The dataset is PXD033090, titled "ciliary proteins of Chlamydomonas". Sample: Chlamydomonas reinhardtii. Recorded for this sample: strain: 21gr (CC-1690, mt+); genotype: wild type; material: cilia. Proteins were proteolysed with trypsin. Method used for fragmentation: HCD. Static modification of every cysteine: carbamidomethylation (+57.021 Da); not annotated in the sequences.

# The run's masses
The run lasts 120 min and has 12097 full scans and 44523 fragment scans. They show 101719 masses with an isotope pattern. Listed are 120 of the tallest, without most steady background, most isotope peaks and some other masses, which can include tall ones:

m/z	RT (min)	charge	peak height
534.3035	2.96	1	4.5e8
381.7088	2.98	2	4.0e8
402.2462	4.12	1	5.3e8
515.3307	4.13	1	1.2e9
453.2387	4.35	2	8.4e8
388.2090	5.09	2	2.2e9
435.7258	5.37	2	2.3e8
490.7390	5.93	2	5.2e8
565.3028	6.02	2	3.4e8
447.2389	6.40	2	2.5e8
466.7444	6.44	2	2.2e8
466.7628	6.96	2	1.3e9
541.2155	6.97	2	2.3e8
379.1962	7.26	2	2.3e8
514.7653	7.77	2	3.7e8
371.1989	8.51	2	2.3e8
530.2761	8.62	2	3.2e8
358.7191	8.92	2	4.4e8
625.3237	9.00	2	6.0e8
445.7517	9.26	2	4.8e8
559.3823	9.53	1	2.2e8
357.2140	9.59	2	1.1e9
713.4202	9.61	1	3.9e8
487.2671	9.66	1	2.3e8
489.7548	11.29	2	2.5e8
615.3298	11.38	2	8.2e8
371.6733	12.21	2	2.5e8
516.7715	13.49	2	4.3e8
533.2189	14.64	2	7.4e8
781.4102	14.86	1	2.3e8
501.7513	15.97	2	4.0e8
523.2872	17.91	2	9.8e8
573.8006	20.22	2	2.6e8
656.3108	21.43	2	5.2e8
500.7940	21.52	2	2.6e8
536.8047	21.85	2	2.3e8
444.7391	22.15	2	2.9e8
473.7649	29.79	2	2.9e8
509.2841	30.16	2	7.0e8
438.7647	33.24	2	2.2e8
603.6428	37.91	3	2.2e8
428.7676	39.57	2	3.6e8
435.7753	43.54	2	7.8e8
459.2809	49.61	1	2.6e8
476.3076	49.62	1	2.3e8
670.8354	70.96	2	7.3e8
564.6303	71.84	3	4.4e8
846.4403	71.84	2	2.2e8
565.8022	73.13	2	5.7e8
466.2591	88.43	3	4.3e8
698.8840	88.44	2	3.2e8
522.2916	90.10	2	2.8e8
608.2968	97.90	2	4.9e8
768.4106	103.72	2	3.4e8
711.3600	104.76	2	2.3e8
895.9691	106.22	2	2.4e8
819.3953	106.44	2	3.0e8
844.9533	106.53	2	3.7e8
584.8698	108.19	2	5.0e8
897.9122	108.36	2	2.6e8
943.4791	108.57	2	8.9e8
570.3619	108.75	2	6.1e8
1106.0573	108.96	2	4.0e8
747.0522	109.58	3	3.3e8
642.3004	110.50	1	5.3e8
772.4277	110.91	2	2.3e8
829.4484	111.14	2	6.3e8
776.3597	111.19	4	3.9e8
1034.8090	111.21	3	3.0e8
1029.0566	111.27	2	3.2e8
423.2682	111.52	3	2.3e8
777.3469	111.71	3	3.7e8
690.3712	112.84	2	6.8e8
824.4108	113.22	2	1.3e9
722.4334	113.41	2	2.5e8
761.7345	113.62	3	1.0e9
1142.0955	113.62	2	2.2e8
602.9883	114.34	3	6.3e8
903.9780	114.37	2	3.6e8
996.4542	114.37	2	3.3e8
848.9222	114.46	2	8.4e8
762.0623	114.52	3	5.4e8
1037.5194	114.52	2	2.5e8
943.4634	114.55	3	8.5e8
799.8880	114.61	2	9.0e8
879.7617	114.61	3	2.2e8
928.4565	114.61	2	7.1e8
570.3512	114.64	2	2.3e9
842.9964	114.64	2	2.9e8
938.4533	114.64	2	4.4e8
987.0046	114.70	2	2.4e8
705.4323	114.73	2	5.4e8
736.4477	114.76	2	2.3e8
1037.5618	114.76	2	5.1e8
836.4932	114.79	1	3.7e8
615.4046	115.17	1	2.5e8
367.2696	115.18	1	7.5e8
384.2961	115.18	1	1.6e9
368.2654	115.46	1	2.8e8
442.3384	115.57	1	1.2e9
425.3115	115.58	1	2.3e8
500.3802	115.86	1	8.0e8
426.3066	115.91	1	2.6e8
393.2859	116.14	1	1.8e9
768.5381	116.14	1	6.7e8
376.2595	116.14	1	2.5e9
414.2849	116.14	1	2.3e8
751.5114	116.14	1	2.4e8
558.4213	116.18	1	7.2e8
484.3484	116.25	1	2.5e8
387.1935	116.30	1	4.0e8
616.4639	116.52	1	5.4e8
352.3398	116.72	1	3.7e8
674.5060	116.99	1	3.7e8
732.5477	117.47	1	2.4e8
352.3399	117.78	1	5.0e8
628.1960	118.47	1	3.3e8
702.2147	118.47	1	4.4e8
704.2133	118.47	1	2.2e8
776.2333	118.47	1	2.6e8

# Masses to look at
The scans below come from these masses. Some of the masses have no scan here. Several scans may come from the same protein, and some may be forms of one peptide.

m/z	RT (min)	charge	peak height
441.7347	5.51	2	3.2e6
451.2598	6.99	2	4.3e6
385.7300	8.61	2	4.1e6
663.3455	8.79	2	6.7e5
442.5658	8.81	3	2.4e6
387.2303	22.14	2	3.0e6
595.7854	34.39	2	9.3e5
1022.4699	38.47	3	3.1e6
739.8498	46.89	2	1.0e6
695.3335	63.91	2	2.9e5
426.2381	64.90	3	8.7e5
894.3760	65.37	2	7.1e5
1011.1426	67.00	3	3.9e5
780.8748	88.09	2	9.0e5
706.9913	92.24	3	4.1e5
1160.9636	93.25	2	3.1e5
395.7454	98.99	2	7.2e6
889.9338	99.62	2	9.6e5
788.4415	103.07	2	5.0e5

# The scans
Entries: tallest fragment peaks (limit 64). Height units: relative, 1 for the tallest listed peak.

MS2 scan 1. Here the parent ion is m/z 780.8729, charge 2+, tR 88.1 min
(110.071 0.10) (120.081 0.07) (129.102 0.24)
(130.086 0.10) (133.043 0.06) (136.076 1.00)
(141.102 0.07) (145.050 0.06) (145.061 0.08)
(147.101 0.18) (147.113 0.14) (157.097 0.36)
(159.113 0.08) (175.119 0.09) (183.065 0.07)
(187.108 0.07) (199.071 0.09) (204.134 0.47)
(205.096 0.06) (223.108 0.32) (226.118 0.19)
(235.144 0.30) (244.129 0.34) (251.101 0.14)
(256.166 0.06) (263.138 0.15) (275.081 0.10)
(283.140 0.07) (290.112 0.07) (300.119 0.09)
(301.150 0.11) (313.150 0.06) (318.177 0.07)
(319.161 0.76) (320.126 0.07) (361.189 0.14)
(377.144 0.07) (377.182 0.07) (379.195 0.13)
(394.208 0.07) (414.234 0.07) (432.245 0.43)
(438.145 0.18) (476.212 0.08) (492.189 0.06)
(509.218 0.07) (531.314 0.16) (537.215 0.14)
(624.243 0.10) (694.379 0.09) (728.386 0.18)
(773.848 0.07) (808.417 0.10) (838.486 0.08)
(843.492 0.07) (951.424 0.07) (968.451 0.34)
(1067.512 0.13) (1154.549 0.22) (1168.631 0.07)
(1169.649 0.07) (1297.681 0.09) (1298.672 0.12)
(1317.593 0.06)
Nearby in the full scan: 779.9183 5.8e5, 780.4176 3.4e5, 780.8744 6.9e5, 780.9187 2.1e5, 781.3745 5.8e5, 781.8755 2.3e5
Sequences that fit:
1) VGSYSVCNYVLN[Deamidated]GK [near certain, 98%]
Source protein: Pherophorin domain-containing protein (CHLRE_11g468359v5, A0A2K3D849)
Peak assignments:
* 129.102 = a2
* 130.086 = y1-NH3
* 133.043 = imm C(cam)
* 136.076 = imm Y
* 145.061 = int(GS)
* 147.113 = y1
* 157.097 = b2
* 187.108 = y2-NH3
* 204.134 = y2
* 223.108 = int(SY-CO)
* 226.118 = b3-H2O
* 235.144 = int(YV-CO)
* 244.129 = b3
* 251.101 = int(SY)
* 263.138 = int(YV)
* 275.081 = int(CN)
* 301.150 = y3-H2O
* 319.161 = y3
* 377.182 = int(NYV)
* 414.234 = y4-H2O
* 432.245 = y4
* 438.145 = int(CNY)
* 476.212 = b5-H2O
* 531.314 = y5
* 537.215 = int(VCNY)
* 694.379 = y6
* 808.417 = y7
* 951.424 = y8-NH3
* 968.451 = y8
* 1067.512 = y9
* 1154.549 = y10

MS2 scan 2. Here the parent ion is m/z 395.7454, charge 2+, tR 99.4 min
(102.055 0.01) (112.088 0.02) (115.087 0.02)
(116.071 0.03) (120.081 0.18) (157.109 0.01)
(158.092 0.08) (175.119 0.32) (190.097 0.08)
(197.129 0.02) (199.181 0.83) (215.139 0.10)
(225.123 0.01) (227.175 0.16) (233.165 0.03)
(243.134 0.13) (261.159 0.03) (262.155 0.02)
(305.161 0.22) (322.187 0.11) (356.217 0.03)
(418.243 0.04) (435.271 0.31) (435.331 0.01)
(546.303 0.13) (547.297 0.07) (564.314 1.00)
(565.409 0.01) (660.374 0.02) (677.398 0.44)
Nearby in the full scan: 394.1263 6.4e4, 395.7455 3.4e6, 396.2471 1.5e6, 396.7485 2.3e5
Sequences that fit:
1) LLSSKSR [toss-up, 60%]
Source protein: Uncharacterized protein (CHLRE_04g213751v5, A0A2K3DTV3), if the peptide is right
Peak assignments:
* 112.088 = imm R-NH3
* 157.109 = y1-H2O
* 158.092 = y1-NH3
* 175.119 = y1
* 199.181 = a2
* 227.175 = b2
* 262.155 = y2
* 546.303 = y5-H2O
* 547.297 = y5-NH3
* 564.314 = y5
* 660.374 = y6-NH3
* 677.398 = y6

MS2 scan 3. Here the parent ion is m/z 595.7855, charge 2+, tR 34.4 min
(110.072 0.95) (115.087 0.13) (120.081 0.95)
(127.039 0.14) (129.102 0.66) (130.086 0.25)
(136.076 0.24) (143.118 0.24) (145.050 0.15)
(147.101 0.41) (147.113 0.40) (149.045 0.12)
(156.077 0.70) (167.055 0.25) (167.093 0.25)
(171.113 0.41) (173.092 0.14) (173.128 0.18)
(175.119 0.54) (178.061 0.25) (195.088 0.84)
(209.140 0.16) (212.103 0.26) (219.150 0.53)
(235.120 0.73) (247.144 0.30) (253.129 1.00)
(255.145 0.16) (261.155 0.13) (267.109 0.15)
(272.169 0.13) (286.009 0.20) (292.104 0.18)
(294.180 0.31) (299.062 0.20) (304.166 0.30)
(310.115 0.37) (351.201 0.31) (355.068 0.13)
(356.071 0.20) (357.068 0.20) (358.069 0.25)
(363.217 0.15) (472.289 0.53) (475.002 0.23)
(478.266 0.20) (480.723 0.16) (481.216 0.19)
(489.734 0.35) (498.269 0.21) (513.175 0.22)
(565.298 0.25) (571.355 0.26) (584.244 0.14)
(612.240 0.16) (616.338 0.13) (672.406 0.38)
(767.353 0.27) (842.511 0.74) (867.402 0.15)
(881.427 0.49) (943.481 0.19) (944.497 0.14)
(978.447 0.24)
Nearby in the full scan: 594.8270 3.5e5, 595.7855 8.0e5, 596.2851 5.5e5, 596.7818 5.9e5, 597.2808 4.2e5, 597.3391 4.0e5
Sequences that fit:
1) GHDPTAGFFNK [toss-up, 55%]
Source protein: ABC transporter, multidrug resistance associated protein (CHLRE_02g097800v5, A0A2K3E226), if the peptide is right
Peak assignments:
* 110.072 = imm H
* 120.081 = imm F
* 129.102 = y1-H2O
* 130.086 = y1-NH3
* 147.113 = y1
* 167.093 = a2
* 195.088 = b2
* 261.155 = y2
* 292.104 = b3-H2O
* 310.115 = b3
* 489.734 = y9-H2O 2+

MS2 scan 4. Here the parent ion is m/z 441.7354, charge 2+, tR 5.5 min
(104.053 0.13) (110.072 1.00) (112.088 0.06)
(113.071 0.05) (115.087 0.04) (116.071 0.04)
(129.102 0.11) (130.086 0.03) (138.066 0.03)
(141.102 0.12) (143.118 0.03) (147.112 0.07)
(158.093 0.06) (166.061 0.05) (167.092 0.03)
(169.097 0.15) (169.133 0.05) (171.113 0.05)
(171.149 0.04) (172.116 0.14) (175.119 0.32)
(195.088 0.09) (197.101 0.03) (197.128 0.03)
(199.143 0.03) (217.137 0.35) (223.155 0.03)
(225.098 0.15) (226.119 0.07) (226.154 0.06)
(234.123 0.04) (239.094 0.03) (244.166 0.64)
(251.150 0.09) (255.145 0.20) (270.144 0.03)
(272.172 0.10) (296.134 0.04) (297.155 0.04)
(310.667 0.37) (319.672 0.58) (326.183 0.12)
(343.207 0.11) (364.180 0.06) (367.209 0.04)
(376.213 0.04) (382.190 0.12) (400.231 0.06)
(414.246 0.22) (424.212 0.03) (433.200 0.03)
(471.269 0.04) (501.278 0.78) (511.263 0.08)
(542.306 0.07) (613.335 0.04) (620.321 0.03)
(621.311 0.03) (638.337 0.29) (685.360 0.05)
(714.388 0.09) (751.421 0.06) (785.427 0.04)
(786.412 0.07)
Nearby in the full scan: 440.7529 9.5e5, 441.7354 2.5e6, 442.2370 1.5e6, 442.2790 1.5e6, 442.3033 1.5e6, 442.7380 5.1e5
Sequences that fit:
1) MLHSAPAR [near certain, 98%]
Source protein: EF-hand domain-containing protein (CHLRE_01g051050v5, A8HNF2)
Peak assignments:
* 104.053 = imm M
* 110.072 = imm H
* 112.088 = imm R-NH3
* 141.102 = int(AP-CO)
* 158.093 = y1-NH3
* 169.097 = int(AP)
* 175.119 = y1
* 197.101 = int(HS-CO)
* 217.137 = a2
* 223.155 = int(LH-CO)
* 225.098 = int(HS)
* 251.150 = int(LH)
* 296.134 = int(HSA)
* 310.667 = y6-H2O 2+
* 319.672 = y6 2+
* 326.183 = y3-NH3
* 343.207 = y3
* 364.180 = b3-H2O
* 367.209 = y7-H2O 2+
* 376.213 = y7 2+
* 382.190 = b3
* 414.246 = y4
* 501.278 = y5
* 620.321 = y6-H2O
* 621.311 = y6-NH3
* 638.337 = y6
* 751.421 = y7

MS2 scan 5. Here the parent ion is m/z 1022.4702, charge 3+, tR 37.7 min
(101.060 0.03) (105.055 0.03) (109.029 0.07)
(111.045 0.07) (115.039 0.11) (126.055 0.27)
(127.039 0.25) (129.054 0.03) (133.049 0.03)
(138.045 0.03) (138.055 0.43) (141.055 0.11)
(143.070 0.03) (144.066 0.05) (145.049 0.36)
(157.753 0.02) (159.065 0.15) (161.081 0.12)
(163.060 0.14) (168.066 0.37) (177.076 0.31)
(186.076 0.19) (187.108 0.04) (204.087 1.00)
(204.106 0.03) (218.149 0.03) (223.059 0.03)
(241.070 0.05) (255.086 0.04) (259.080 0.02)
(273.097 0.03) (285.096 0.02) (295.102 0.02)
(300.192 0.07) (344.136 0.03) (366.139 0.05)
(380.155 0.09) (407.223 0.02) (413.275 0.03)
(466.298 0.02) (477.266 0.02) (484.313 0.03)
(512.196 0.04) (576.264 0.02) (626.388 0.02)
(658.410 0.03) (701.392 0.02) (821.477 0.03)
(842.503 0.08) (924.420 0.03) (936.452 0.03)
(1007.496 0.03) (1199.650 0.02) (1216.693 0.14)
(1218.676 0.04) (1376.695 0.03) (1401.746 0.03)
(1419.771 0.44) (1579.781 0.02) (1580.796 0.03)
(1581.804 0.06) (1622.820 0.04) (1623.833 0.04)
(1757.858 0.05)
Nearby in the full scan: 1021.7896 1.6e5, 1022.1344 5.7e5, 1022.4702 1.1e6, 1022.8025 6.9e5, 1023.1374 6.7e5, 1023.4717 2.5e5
Sequences that fit: none found

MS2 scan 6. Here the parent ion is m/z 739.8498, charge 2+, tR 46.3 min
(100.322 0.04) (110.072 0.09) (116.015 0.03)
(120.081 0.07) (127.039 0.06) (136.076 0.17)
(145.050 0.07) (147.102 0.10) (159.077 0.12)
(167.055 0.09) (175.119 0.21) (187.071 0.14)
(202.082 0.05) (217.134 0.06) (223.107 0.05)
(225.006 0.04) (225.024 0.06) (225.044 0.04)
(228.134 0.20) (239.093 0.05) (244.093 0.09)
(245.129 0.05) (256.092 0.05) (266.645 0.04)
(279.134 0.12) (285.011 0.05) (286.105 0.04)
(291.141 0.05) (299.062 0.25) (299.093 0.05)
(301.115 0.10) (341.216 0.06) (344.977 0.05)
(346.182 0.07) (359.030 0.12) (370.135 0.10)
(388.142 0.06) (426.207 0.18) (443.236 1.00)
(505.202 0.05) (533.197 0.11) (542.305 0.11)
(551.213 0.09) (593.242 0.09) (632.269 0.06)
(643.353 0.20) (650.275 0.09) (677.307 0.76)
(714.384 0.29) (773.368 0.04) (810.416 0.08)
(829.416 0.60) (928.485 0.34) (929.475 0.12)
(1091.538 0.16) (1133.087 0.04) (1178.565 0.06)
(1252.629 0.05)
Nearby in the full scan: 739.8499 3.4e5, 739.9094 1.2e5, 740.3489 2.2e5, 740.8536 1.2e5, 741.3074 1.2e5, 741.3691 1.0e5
Sequences that fit:
1) DAGGSYVDATVPGNR [near certain, 99%]
Source protein: Pherophorin domain-containing protein (CHLRE_11g468359v5, A0A2K3D849)
Peak assignments:
* 136.076 = imm Y
* 159.077 = a2
* 175.119 = y1
* 187.071 = b2
* 202.082 = int(GGS)
* 244.093 = b3
* 301.115 = b4
* 346.182 = y3
* 370.135 = b5-H2O
* 388.142 = b5
* 426.207 = y4-NH3
* 443.236 = y4
* 533.197 = b6-H2O
* 542.305 = y5
* 551.213 = b6
* 632.269 = b7-H2O
* 643.353 = y6
* 650.275 = b7
* 714.384 = y7
* 829.416 = y8
* 928.485 = y9
* 1091.538 = y10
* 1178.565 = y11

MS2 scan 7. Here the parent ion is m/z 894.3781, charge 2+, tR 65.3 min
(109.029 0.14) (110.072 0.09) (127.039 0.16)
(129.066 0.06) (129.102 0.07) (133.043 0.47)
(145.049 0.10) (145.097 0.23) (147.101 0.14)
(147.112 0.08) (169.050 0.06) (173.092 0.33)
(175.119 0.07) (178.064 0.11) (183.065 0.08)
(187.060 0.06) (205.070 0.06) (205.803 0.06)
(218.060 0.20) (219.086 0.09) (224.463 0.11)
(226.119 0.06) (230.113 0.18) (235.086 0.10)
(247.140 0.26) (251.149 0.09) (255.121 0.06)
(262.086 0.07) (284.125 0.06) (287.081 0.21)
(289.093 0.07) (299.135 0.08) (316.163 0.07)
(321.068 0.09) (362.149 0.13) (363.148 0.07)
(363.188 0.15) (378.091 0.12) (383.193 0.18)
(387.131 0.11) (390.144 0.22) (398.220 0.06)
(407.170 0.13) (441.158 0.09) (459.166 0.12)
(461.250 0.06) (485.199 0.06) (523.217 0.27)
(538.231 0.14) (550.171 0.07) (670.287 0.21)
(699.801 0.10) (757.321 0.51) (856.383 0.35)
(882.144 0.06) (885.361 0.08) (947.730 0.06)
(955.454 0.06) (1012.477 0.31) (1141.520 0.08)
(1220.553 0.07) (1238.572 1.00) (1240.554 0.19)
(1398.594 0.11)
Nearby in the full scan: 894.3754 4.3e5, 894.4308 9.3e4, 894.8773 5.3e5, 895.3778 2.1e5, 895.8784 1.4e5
Sequences that fit:
1) TAGCCPEGVVSFCSEK [near certain, 99%]
Source protein: Pherophorin domain-containing protein (CHLRE_11g468359v5, A0A2K3D849)
Peak assignments:
* 129.066 = int(AG)
* 129.102 = y1-H2O
* 133.043 = imm C(cam)
* 145.097 = a2
* 147.112 = y1
* 173.092 = b2
* 218.060 = int(GC)
* 230.113 = b3
* 284.125 = int(PEG)
* 321.068 = int(CC)
* 362.149 = a4
* 363.188 = y3
* 378.091 = int(GCC)
* 383.193 = int(PEGV)
* 387.131 = int(CPE)
* 390.144 = b4
* 523.217 = y4
* 550.171 = b5
* 670.287 = y5
* 699.801 = y12 2+
* 757.321 = y6
* 856.383 = y7
* 885.361 = p-H2O 2+
* 955.454 = y8
* 1012.477 = y9
* 1141.520 = y10
* 1220.553 = y11-H2O
* 1238.572 = y11
* 1398.594 = y12

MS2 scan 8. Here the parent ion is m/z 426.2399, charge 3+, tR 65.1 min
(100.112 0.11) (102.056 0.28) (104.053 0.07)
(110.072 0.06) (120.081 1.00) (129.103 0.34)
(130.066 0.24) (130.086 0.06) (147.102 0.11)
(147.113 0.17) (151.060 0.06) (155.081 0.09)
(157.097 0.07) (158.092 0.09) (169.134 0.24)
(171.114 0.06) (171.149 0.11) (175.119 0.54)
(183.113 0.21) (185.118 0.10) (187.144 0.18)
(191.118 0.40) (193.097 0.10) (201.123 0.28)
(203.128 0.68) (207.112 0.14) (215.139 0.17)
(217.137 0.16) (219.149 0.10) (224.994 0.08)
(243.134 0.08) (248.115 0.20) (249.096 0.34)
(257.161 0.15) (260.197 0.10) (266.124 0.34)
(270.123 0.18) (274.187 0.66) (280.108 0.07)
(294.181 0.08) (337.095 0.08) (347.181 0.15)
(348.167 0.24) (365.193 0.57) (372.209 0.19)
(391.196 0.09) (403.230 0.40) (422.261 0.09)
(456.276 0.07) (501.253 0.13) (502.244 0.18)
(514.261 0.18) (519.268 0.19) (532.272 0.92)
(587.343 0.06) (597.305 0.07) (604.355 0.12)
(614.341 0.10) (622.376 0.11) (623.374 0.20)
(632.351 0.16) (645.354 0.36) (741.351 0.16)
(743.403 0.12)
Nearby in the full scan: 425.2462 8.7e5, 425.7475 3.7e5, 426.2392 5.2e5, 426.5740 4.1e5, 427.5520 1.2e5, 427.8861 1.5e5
Sequences that fit:
1) QHVPGLLEEVR [near certain, 99%]
Source protein: EF-hand domain-containing protein (CHLRE_01g051050v5, A8HNF2)
Peak assignments:
* 102.056 = imm E
* 110.072 = imm H
* 155.081 = int(PG)
* 158.092 = y1-NH3
* 171.114 = int(GL)
* 175.119 = y1
* 215.139 = int(LE-CO)
* 243.134 = int(LE)
* 248.115 = b2-H2O
* 249.096 = b2-NH3
* 257.161 = y2-NH3
* 266.124 = b2
* 274.187 = y2
* 347.181 = b3-H2O
* 348.167 = b3-NH3
* 365.193 = b3
* 403.230 = y3
* 501.253 = b5-H2O
* 502.244 = b5-NH3
* 514.261 = y4-H2O
* 519.268 = b5
* 532.272 = y4
* 604.355 = a6
* 614.341 = b6-H2O
* 632.351 = b6
* 645.354 = y5

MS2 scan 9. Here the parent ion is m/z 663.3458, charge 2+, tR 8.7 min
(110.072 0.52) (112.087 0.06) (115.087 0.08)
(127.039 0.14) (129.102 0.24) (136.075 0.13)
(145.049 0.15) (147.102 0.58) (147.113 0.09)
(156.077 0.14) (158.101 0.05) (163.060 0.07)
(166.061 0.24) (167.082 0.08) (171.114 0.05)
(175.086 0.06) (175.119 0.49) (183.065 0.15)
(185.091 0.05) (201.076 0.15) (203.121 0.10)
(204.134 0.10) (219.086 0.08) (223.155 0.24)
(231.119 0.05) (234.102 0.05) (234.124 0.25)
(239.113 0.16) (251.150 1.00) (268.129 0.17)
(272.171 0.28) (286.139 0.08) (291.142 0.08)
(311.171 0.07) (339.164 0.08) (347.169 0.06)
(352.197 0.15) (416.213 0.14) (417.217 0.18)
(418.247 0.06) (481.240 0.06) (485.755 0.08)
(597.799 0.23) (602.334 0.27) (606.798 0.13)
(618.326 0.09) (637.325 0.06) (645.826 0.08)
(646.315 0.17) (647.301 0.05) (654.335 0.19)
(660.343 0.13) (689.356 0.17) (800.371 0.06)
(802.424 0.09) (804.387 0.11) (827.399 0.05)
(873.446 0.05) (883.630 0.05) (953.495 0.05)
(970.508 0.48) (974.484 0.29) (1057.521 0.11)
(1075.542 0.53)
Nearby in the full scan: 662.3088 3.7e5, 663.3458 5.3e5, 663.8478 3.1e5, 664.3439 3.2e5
Sequences that fit:
1) LHTGLDAAEKDR [near certain, 99%]
Source protein: EF-hand domain-containing protein (CHLRE_01g051050v5, A8HNF2)
Peak assignments:
* 110.072 = imm H
* 112.087 = imm R-NH3
* 171.114 = int(GL)
* 175.119 = y1
* 223.155 = a2
* 239.113 = int(HT)
* 251.150 = b2
* 286.139 = int(GLD)
* 352.197 = b3
* 418.247 = y3
* 597.799 = y11-H2O 2+
* 606.798 = y11 2+
* 618.326 = y5
* 637.325 = b6
* 654.335 = p-H2O 2+
* 689.356 = y6
* 804.387 = y7
* 974.484 = y9
* 1057.521 = y10-H2O
* 1075.542 = y10

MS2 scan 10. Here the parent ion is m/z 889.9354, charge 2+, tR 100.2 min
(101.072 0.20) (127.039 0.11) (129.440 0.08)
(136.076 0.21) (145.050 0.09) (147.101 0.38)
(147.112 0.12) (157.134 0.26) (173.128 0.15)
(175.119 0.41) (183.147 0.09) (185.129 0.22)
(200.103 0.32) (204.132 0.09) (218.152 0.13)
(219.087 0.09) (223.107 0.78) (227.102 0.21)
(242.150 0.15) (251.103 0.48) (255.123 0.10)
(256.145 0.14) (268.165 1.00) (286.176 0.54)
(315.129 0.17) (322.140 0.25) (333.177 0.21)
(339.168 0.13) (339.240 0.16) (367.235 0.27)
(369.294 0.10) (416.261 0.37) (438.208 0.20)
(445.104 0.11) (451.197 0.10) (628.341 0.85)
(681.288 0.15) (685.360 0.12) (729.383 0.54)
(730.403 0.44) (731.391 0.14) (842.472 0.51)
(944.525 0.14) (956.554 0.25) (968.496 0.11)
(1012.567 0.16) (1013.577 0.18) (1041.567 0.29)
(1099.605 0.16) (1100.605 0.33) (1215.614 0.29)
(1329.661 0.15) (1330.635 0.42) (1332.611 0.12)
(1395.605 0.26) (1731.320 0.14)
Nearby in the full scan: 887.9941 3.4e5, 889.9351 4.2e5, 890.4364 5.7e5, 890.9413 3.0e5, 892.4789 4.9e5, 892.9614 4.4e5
Sequences that fit:
1) SYAQDDSGLLTPDQLR [near certain, 99%]
Source protein: EF-hand domain-containing protein (CHLRE_01g051050v5, A8HNF2)
Peak assignments:
* 101.072 = imm Q
* 136.076 = imm Y
* 175.119 = y1
* 223.107 = a2
* 251.103 = b2
* 315.129 = int(AQD)
* 322.140 = b3
* 416.261 = y3
* 628.341 = y5
* 729.383 = y6
* 842.472 = y7
* 1012.567 = y9
* 1013.577 = y9 isotope
* 1099.605 = y10
* 1329.661 = y12

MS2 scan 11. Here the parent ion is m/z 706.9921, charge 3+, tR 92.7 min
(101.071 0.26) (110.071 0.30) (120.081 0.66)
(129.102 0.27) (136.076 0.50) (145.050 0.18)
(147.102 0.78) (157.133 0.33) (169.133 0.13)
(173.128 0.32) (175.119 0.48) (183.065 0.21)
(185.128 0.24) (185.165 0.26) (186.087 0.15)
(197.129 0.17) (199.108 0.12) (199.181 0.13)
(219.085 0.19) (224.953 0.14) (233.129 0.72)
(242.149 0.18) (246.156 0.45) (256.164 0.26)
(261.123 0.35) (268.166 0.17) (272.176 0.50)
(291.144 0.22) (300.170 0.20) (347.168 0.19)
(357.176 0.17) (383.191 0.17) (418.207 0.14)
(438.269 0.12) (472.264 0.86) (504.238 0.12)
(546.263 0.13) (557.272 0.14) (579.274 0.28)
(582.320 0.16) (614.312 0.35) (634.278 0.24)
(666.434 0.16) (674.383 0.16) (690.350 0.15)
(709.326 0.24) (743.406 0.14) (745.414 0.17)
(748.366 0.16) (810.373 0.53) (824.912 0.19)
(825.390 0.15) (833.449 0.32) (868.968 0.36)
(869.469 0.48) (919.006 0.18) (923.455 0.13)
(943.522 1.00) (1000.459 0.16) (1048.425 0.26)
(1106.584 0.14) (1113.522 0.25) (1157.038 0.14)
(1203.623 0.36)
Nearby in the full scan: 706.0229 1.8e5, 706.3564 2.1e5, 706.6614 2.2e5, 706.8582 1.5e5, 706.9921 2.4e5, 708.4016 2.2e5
Sequences that fit:
1) KGWGSGDASSDFLTYQGADR picked at isotope +1 [very likely, 90%]
Source protein: EF-hand domain-containing protein (CHLRE_01g051050v5, A8HNF2)
Peak assignments:
* 101.071 = imm Q
* 120.081 = imm F
* 136.076 = imm Y
* 175.119 = y1
* 418.207 = y4
* 546.263 = y5
* 709.326 = y6
* 810.373 = y7
* 923.455 = y8
* 1048.425 = b11

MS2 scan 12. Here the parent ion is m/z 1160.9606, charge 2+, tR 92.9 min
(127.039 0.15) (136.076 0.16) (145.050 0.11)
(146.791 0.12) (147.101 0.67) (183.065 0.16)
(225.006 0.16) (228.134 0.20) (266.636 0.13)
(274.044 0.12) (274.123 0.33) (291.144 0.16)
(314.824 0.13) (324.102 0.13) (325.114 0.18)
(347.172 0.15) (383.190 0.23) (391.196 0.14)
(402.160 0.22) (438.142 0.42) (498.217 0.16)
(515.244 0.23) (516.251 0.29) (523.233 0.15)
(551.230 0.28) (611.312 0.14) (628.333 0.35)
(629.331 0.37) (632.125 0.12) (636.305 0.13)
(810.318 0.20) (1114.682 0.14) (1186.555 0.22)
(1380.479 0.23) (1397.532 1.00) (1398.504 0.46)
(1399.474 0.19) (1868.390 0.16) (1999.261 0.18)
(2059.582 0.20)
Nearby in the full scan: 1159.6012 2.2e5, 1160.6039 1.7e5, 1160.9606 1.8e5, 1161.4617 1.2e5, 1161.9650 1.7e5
Sequences that fit:
1) ICYNIEMPGCSDATNQCCK [toss-up, 60%]
Source protein: Pherophorin domain-containing protein (CHLRE_11g468359v5, A0A2K3D849), if the peptide is right
Peak assignments:
* 136.076 = imm Y
* 274.123 = b2
* 391.196 = int(YNI)
* 402.160 = int(DATN)
* 438.142 = int(CYN)
* 523.233 = a4
* 551.230 = b4
* 810.318 = y6
* 1380.479 = y12-NH3
* 1397.532 = y12

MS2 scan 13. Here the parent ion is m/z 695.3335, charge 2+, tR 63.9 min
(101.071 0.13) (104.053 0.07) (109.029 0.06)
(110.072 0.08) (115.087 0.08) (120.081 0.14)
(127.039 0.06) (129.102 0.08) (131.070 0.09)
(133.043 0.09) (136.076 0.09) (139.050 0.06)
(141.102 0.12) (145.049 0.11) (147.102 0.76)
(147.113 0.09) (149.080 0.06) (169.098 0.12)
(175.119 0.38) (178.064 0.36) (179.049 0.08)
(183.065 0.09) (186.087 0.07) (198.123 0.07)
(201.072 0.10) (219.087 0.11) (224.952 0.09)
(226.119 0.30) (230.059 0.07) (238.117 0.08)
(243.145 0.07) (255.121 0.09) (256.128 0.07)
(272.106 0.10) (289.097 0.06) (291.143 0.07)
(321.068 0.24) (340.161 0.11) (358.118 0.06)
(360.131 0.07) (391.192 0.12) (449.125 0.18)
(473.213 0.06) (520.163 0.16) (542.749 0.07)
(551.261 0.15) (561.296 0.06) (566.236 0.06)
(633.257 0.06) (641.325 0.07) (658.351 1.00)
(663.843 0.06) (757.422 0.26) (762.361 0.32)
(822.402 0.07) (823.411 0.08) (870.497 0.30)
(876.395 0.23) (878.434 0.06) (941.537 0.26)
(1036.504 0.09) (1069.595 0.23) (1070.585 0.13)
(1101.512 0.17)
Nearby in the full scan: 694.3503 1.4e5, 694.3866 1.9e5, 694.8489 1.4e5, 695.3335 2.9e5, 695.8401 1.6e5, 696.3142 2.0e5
Sequences that fit:
1) CCQALVPGISER [near certain, 99%]
Source protein: EF-hand domain-containing protein (CHLRE_01g051050v5, A8HNF2)
Peak assignments:
* 101.071 = imm Q
* 133.043 = a1
* 175.119 = y1
* 321.068 = b2
* 360.131 = int(CQA)
* 391.192 = y3
* 449.125 = b3
* 473.213 = int(CQAL)
* 520.163 = b4
* 561.296 = y5
* 641.325 = y6-NH3
* 658.351 = y6
* 757.422 = y7
* 870.497 = y8
* 941.537 = y9
* 1069.595 = y10

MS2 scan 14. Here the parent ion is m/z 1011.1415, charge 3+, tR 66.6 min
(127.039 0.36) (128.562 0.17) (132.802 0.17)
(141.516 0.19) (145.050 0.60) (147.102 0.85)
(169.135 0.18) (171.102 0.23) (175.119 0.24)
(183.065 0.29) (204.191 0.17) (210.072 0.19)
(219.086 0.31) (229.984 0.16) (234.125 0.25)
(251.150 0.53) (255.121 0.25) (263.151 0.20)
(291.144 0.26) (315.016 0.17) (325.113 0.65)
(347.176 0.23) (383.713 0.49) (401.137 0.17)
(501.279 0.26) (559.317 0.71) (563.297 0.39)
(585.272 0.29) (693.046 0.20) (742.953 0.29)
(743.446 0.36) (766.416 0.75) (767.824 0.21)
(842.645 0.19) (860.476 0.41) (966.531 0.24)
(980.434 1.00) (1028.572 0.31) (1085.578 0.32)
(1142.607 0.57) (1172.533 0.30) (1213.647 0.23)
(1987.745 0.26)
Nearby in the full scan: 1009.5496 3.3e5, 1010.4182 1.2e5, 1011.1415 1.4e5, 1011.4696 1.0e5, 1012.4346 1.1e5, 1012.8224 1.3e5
Sequences that fit:
1) AGNNDLPAQHDNNNNNGGAGGPATSLPSVTR picked at isotope +1 [likely, 80%]
Source protein: EF-hand domain-containing protein (CHLRE_01g051050v5, A8HNF2), if the peptide is right
Peak assignments:
* 175.119 = y1
* 401.137 = int(GNND)
* 559.317 = y5
* 563.297 = y12-NH3 2+
* 585.272 = b6
* 860.476 = y8
* 1028.572 = y10
* 1085.578 = y11
* 1142.607 = y12
* 1213.647 = y13

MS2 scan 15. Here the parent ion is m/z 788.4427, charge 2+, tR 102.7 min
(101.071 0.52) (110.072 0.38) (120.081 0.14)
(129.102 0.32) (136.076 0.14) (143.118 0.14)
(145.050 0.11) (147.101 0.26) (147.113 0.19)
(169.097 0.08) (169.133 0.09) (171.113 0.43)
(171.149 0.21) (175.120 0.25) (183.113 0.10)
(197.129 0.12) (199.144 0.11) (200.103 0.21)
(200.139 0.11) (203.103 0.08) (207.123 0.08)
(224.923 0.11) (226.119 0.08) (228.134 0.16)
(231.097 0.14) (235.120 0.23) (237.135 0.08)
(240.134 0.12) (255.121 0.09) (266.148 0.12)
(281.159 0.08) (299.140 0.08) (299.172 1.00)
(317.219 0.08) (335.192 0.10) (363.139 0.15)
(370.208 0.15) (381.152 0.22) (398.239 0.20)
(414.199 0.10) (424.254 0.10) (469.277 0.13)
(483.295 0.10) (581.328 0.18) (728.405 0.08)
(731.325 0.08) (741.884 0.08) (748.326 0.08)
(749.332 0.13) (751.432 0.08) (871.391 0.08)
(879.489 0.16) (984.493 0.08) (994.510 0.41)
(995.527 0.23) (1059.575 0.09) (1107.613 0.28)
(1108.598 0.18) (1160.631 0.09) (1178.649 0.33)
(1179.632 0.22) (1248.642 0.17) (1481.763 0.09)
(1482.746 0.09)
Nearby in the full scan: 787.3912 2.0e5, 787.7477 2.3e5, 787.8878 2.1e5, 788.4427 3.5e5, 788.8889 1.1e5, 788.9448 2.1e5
Sequences that fit:
1) VAQVALN[Deamidated]GAAVTYAVK [near certain, 99%]
Source protein: Pherophorin domain-containing protein (CHLRE_11g468359v5, A0A2K3D849)
Peak assignments:
* 101.071 = imm Q
* 129.102 = y1-H2O
* 136.076 = imm Y
* 143.118 = a2
* 147.113 = y1
* 171.113 = b2
* 200.103 = int(GAA)
* 281.159 = b3-H2O
* 299.172 = b3
* 317.219 = y3
* 370.208 = int(AQVA)
* 398.239 = b4
* 469.277 = b5
* 581.328 = y5
* 751.432 = y7
* 879.489 = y9
* 994.510 = y10
* 1107.613 = y11
* 1160.631 = y12-H2O
* 1178.649 = y12

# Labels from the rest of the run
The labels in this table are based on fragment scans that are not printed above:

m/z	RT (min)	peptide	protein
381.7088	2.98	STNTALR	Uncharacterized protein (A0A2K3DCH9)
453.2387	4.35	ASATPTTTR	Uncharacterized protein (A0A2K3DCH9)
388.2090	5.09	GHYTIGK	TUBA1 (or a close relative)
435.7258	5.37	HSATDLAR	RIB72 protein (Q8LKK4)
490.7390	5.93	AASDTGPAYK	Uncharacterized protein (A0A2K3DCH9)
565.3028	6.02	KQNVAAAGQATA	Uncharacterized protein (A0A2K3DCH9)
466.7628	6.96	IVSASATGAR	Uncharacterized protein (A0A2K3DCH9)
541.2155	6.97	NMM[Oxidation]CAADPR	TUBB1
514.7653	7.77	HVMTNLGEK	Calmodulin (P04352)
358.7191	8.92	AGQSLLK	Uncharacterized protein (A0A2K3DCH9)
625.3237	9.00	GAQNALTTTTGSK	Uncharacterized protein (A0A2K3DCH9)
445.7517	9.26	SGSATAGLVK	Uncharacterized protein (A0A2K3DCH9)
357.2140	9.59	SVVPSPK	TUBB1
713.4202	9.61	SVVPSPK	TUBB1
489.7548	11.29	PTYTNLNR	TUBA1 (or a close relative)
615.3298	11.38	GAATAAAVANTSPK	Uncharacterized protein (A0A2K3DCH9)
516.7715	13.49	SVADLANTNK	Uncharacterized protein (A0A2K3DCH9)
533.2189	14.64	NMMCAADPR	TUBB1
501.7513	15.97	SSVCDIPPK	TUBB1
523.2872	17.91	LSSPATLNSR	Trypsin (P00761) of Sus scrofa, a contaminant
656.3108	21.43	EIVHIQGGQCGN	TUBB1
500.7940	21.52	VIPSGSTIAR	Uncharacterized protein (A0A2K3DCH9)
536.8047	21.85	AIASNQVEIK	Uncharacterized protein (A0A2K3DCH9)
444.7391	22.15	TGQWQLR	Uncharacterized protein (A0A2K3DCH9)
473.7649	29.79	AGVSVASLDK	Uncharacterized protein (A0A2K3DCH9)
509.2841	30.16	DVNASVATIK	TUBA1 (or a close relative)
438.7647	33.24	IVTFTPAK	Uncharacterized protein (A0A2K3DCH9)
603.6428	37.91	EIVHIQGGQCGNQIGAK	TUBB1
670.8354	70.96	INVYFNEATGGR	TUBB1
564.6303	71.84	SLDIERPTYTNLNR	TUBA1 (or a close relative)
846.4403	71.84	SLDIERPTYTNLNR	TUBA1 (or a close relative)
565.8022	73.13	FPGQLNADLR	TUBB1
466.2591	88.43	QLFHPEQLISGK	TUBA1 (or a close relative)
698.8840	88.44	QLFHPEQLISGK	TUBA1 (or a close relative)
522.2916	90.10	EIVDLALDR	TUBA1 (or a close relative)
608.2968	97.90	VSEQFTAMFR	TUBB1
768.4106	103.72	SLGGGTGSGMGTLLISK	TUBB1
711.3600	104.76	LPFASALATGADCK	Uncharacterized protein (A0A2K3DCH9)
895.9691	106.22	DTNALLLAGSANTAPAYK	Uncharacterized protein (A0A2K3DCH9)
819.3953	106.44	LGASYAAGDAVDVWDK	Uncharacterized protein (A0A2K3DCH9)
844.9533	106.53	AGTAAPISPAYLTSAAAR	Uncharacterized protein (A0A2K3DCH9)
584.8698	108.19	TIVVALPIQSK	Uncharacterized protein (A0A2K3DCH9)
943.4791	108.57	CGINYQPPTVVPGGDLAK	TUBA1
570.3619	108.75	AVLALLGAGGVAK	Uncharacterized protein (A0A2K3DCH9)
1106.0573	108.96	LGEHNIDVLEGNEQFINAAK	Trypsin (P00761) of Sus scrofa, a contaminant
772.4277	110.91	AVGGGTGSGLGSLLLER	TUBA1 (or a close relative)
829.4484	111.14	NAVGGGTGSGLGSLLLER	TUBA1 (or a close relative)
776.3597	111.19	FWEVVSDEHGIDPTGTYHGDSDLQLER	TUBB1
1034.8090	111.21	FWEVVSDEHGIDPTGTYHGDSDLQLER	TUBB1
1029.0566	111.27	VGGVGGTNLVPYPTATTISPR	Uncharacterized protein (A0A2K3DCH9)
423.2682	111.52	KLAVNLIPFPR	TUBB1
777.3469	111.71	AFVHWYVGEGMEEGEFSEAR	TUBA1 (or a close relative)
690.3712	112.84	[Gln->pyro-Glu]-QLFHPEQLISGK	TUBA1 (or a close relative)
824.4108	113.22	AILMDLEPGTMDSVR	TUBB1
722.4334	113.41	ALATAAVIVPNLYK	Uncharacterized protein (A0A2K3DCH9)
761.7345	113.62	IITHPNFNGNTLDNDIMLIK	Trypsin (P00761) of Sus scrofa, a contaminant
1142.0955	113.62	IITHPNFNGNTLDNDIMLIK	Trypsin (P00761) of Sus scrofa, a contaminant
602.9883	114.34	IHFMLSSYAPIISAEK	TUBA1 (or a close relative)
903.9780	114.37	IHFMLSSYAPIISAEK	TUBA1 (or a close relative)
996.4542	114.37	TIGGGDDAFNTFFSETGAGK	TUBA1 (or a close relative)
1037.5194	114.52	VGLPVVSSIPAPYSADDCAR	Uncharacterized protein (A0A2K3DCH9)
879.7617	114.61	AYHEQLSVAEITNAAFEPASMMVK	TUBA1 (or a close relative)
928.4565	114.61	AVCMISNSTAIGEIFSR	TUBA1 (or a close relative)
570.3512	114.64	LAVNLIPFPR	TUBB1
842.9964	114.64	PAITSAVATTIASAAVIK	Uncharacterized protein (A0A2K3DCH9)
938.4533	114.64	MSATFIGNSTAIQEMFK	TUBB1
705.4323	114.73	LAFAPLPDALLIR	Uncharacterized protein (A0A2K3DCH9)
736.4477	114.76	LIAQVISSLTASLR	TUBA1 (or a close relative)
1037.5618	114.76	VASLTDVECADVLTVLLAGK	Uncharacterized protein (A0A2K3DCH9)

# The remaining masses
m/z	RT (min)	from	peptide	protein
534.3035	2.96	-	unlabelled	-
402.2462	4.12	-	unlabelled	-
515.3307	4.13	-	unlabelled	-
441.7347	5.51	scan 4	MLHSAPAR	EF-hand domain-containing protein (A8HNF2)
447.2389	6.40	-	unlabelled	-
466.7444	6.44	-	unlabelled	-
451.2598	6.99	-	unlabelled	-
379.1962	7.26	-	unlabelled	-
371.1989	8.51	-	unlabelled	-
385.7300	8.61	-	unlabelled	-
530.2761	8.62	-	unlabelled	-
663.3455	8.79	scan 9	LHTGLDAAEKDR	EF-hand domain-containing protein (A8HNF2)
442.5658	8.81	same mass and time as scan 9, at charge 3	LHTGLDAAEKDR	EF-hand domain-containing protein (A8HNF2)
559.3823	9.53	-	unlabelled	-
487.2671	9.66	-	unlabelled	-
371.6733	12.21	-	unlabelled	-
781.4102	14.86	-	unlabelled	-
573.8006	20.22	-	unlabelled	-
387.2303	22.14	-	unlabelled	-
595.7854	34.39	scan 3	GHDPTAGFFNK (uncertain)	ABC transporter, multidrug resistance associated protein (A0A2K3E226), if the peptide is right
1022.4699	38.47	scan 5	unlabelled	-
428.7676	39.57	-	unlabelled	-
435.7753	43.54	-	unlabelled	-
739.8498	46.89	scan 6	DAGGSYVDATVPGNR	Pherophorin domain-containing protein (A0A2K3D849)
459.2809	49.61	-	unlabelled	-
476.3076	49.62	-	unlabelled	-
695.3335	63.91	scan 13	CCQALVPGISER	EF-hand domain-containing protein (A8HNF2)
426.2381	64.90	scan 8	QHVPGLLEEVR	EF-hand domain-containing protein (A8HNF2)
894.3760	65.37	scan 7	TAGCCPEGVVSFCSEK	Pherophorin domain-containing protein (A0A2K3D849)
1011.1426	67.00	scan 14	AGNNDLPAQHDNNNNNGGAGGPATSLPSVTR picked at isotope +1 (uncertain)	EF-hand domain-containing protein (A8HNF2), if the peptide is right
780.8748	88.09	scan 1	VGSYSVCNYVLN[Deamidated]GK	Pherophorin domain-containing protein (A0A2K3D849)
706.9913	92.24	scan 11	KGWGSGDASSDFLTYQGADR picked at isotope +1	EF-hand domain-containing protein (A8HNF2)
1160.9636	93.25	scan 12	ICYNIEMPGCSDATNQCCK (uncertain)	Pherophorin domain-containing protein (A0A2K3D849), if the peptide is right
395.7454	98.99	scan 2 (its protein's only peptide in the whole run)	LLSSKSR (uncertain)	Uncharacterized protein (A0A2K3DTV3), if the peptide is right (rests on one peptide)
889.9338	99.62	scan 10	SYAQDDSGLLTPDQLR	EF-hand domain-containing protein (A8HNF2)
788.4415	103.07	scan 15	VAQVALN[Deamidated]GAAVTYAVK	Pherophorin domain-containing protein (A0A2K3D849)
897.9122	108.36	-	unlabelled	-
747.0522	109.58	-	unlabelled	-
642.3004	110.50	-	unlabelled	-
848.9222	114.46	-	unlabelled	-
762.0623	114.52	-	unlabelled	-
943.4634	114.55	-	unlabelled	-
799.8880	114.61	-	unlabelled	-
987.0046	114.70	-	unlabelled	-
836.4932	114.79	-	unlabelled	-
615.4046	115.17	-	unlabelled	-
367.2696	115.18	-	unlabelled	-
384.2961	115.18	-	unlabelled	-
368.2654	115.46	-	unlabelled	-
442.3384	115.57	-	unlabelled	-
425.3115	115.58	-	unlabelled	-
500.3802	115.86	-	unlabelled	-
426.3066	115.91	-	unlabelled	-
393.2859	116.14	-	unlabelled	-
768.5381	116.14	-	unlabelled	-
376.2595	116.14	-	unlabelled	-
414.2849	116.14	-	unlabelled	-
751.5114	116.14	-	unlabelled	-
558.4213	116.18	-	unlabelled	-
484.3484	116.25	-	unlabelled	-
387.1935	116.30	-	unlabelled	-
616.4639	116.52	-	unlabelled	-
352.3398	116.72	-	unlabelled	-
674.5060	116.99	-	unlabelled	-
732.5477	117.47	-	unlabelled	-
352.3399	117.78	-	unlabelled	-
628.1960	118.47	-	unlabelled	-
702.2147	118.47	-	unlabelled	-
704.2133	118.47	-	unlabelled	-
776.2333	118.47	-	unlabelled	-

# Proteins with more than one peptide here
- Scans 1, 6, 7 and 15: 4 peptides of Pherophorin domain-containing protein (CHLRE_11g468359v5, A0A2K3D849). These scans cover residues 523-538, 613-628, 630-644 and 668-681 of its 704 residues. Scan 12 may belong here too.
- Scans 4, 8, 9, 10, 11 and 13: 6 peptides of EF-hand domain-containing protein (CHLRE_01g051050v5, A8HNF2). These scans cover residues 96-111, 117-128, 191-201, 375-386, 422-429 and 648-667 of its 758 residues. Scan 14 may belong here too.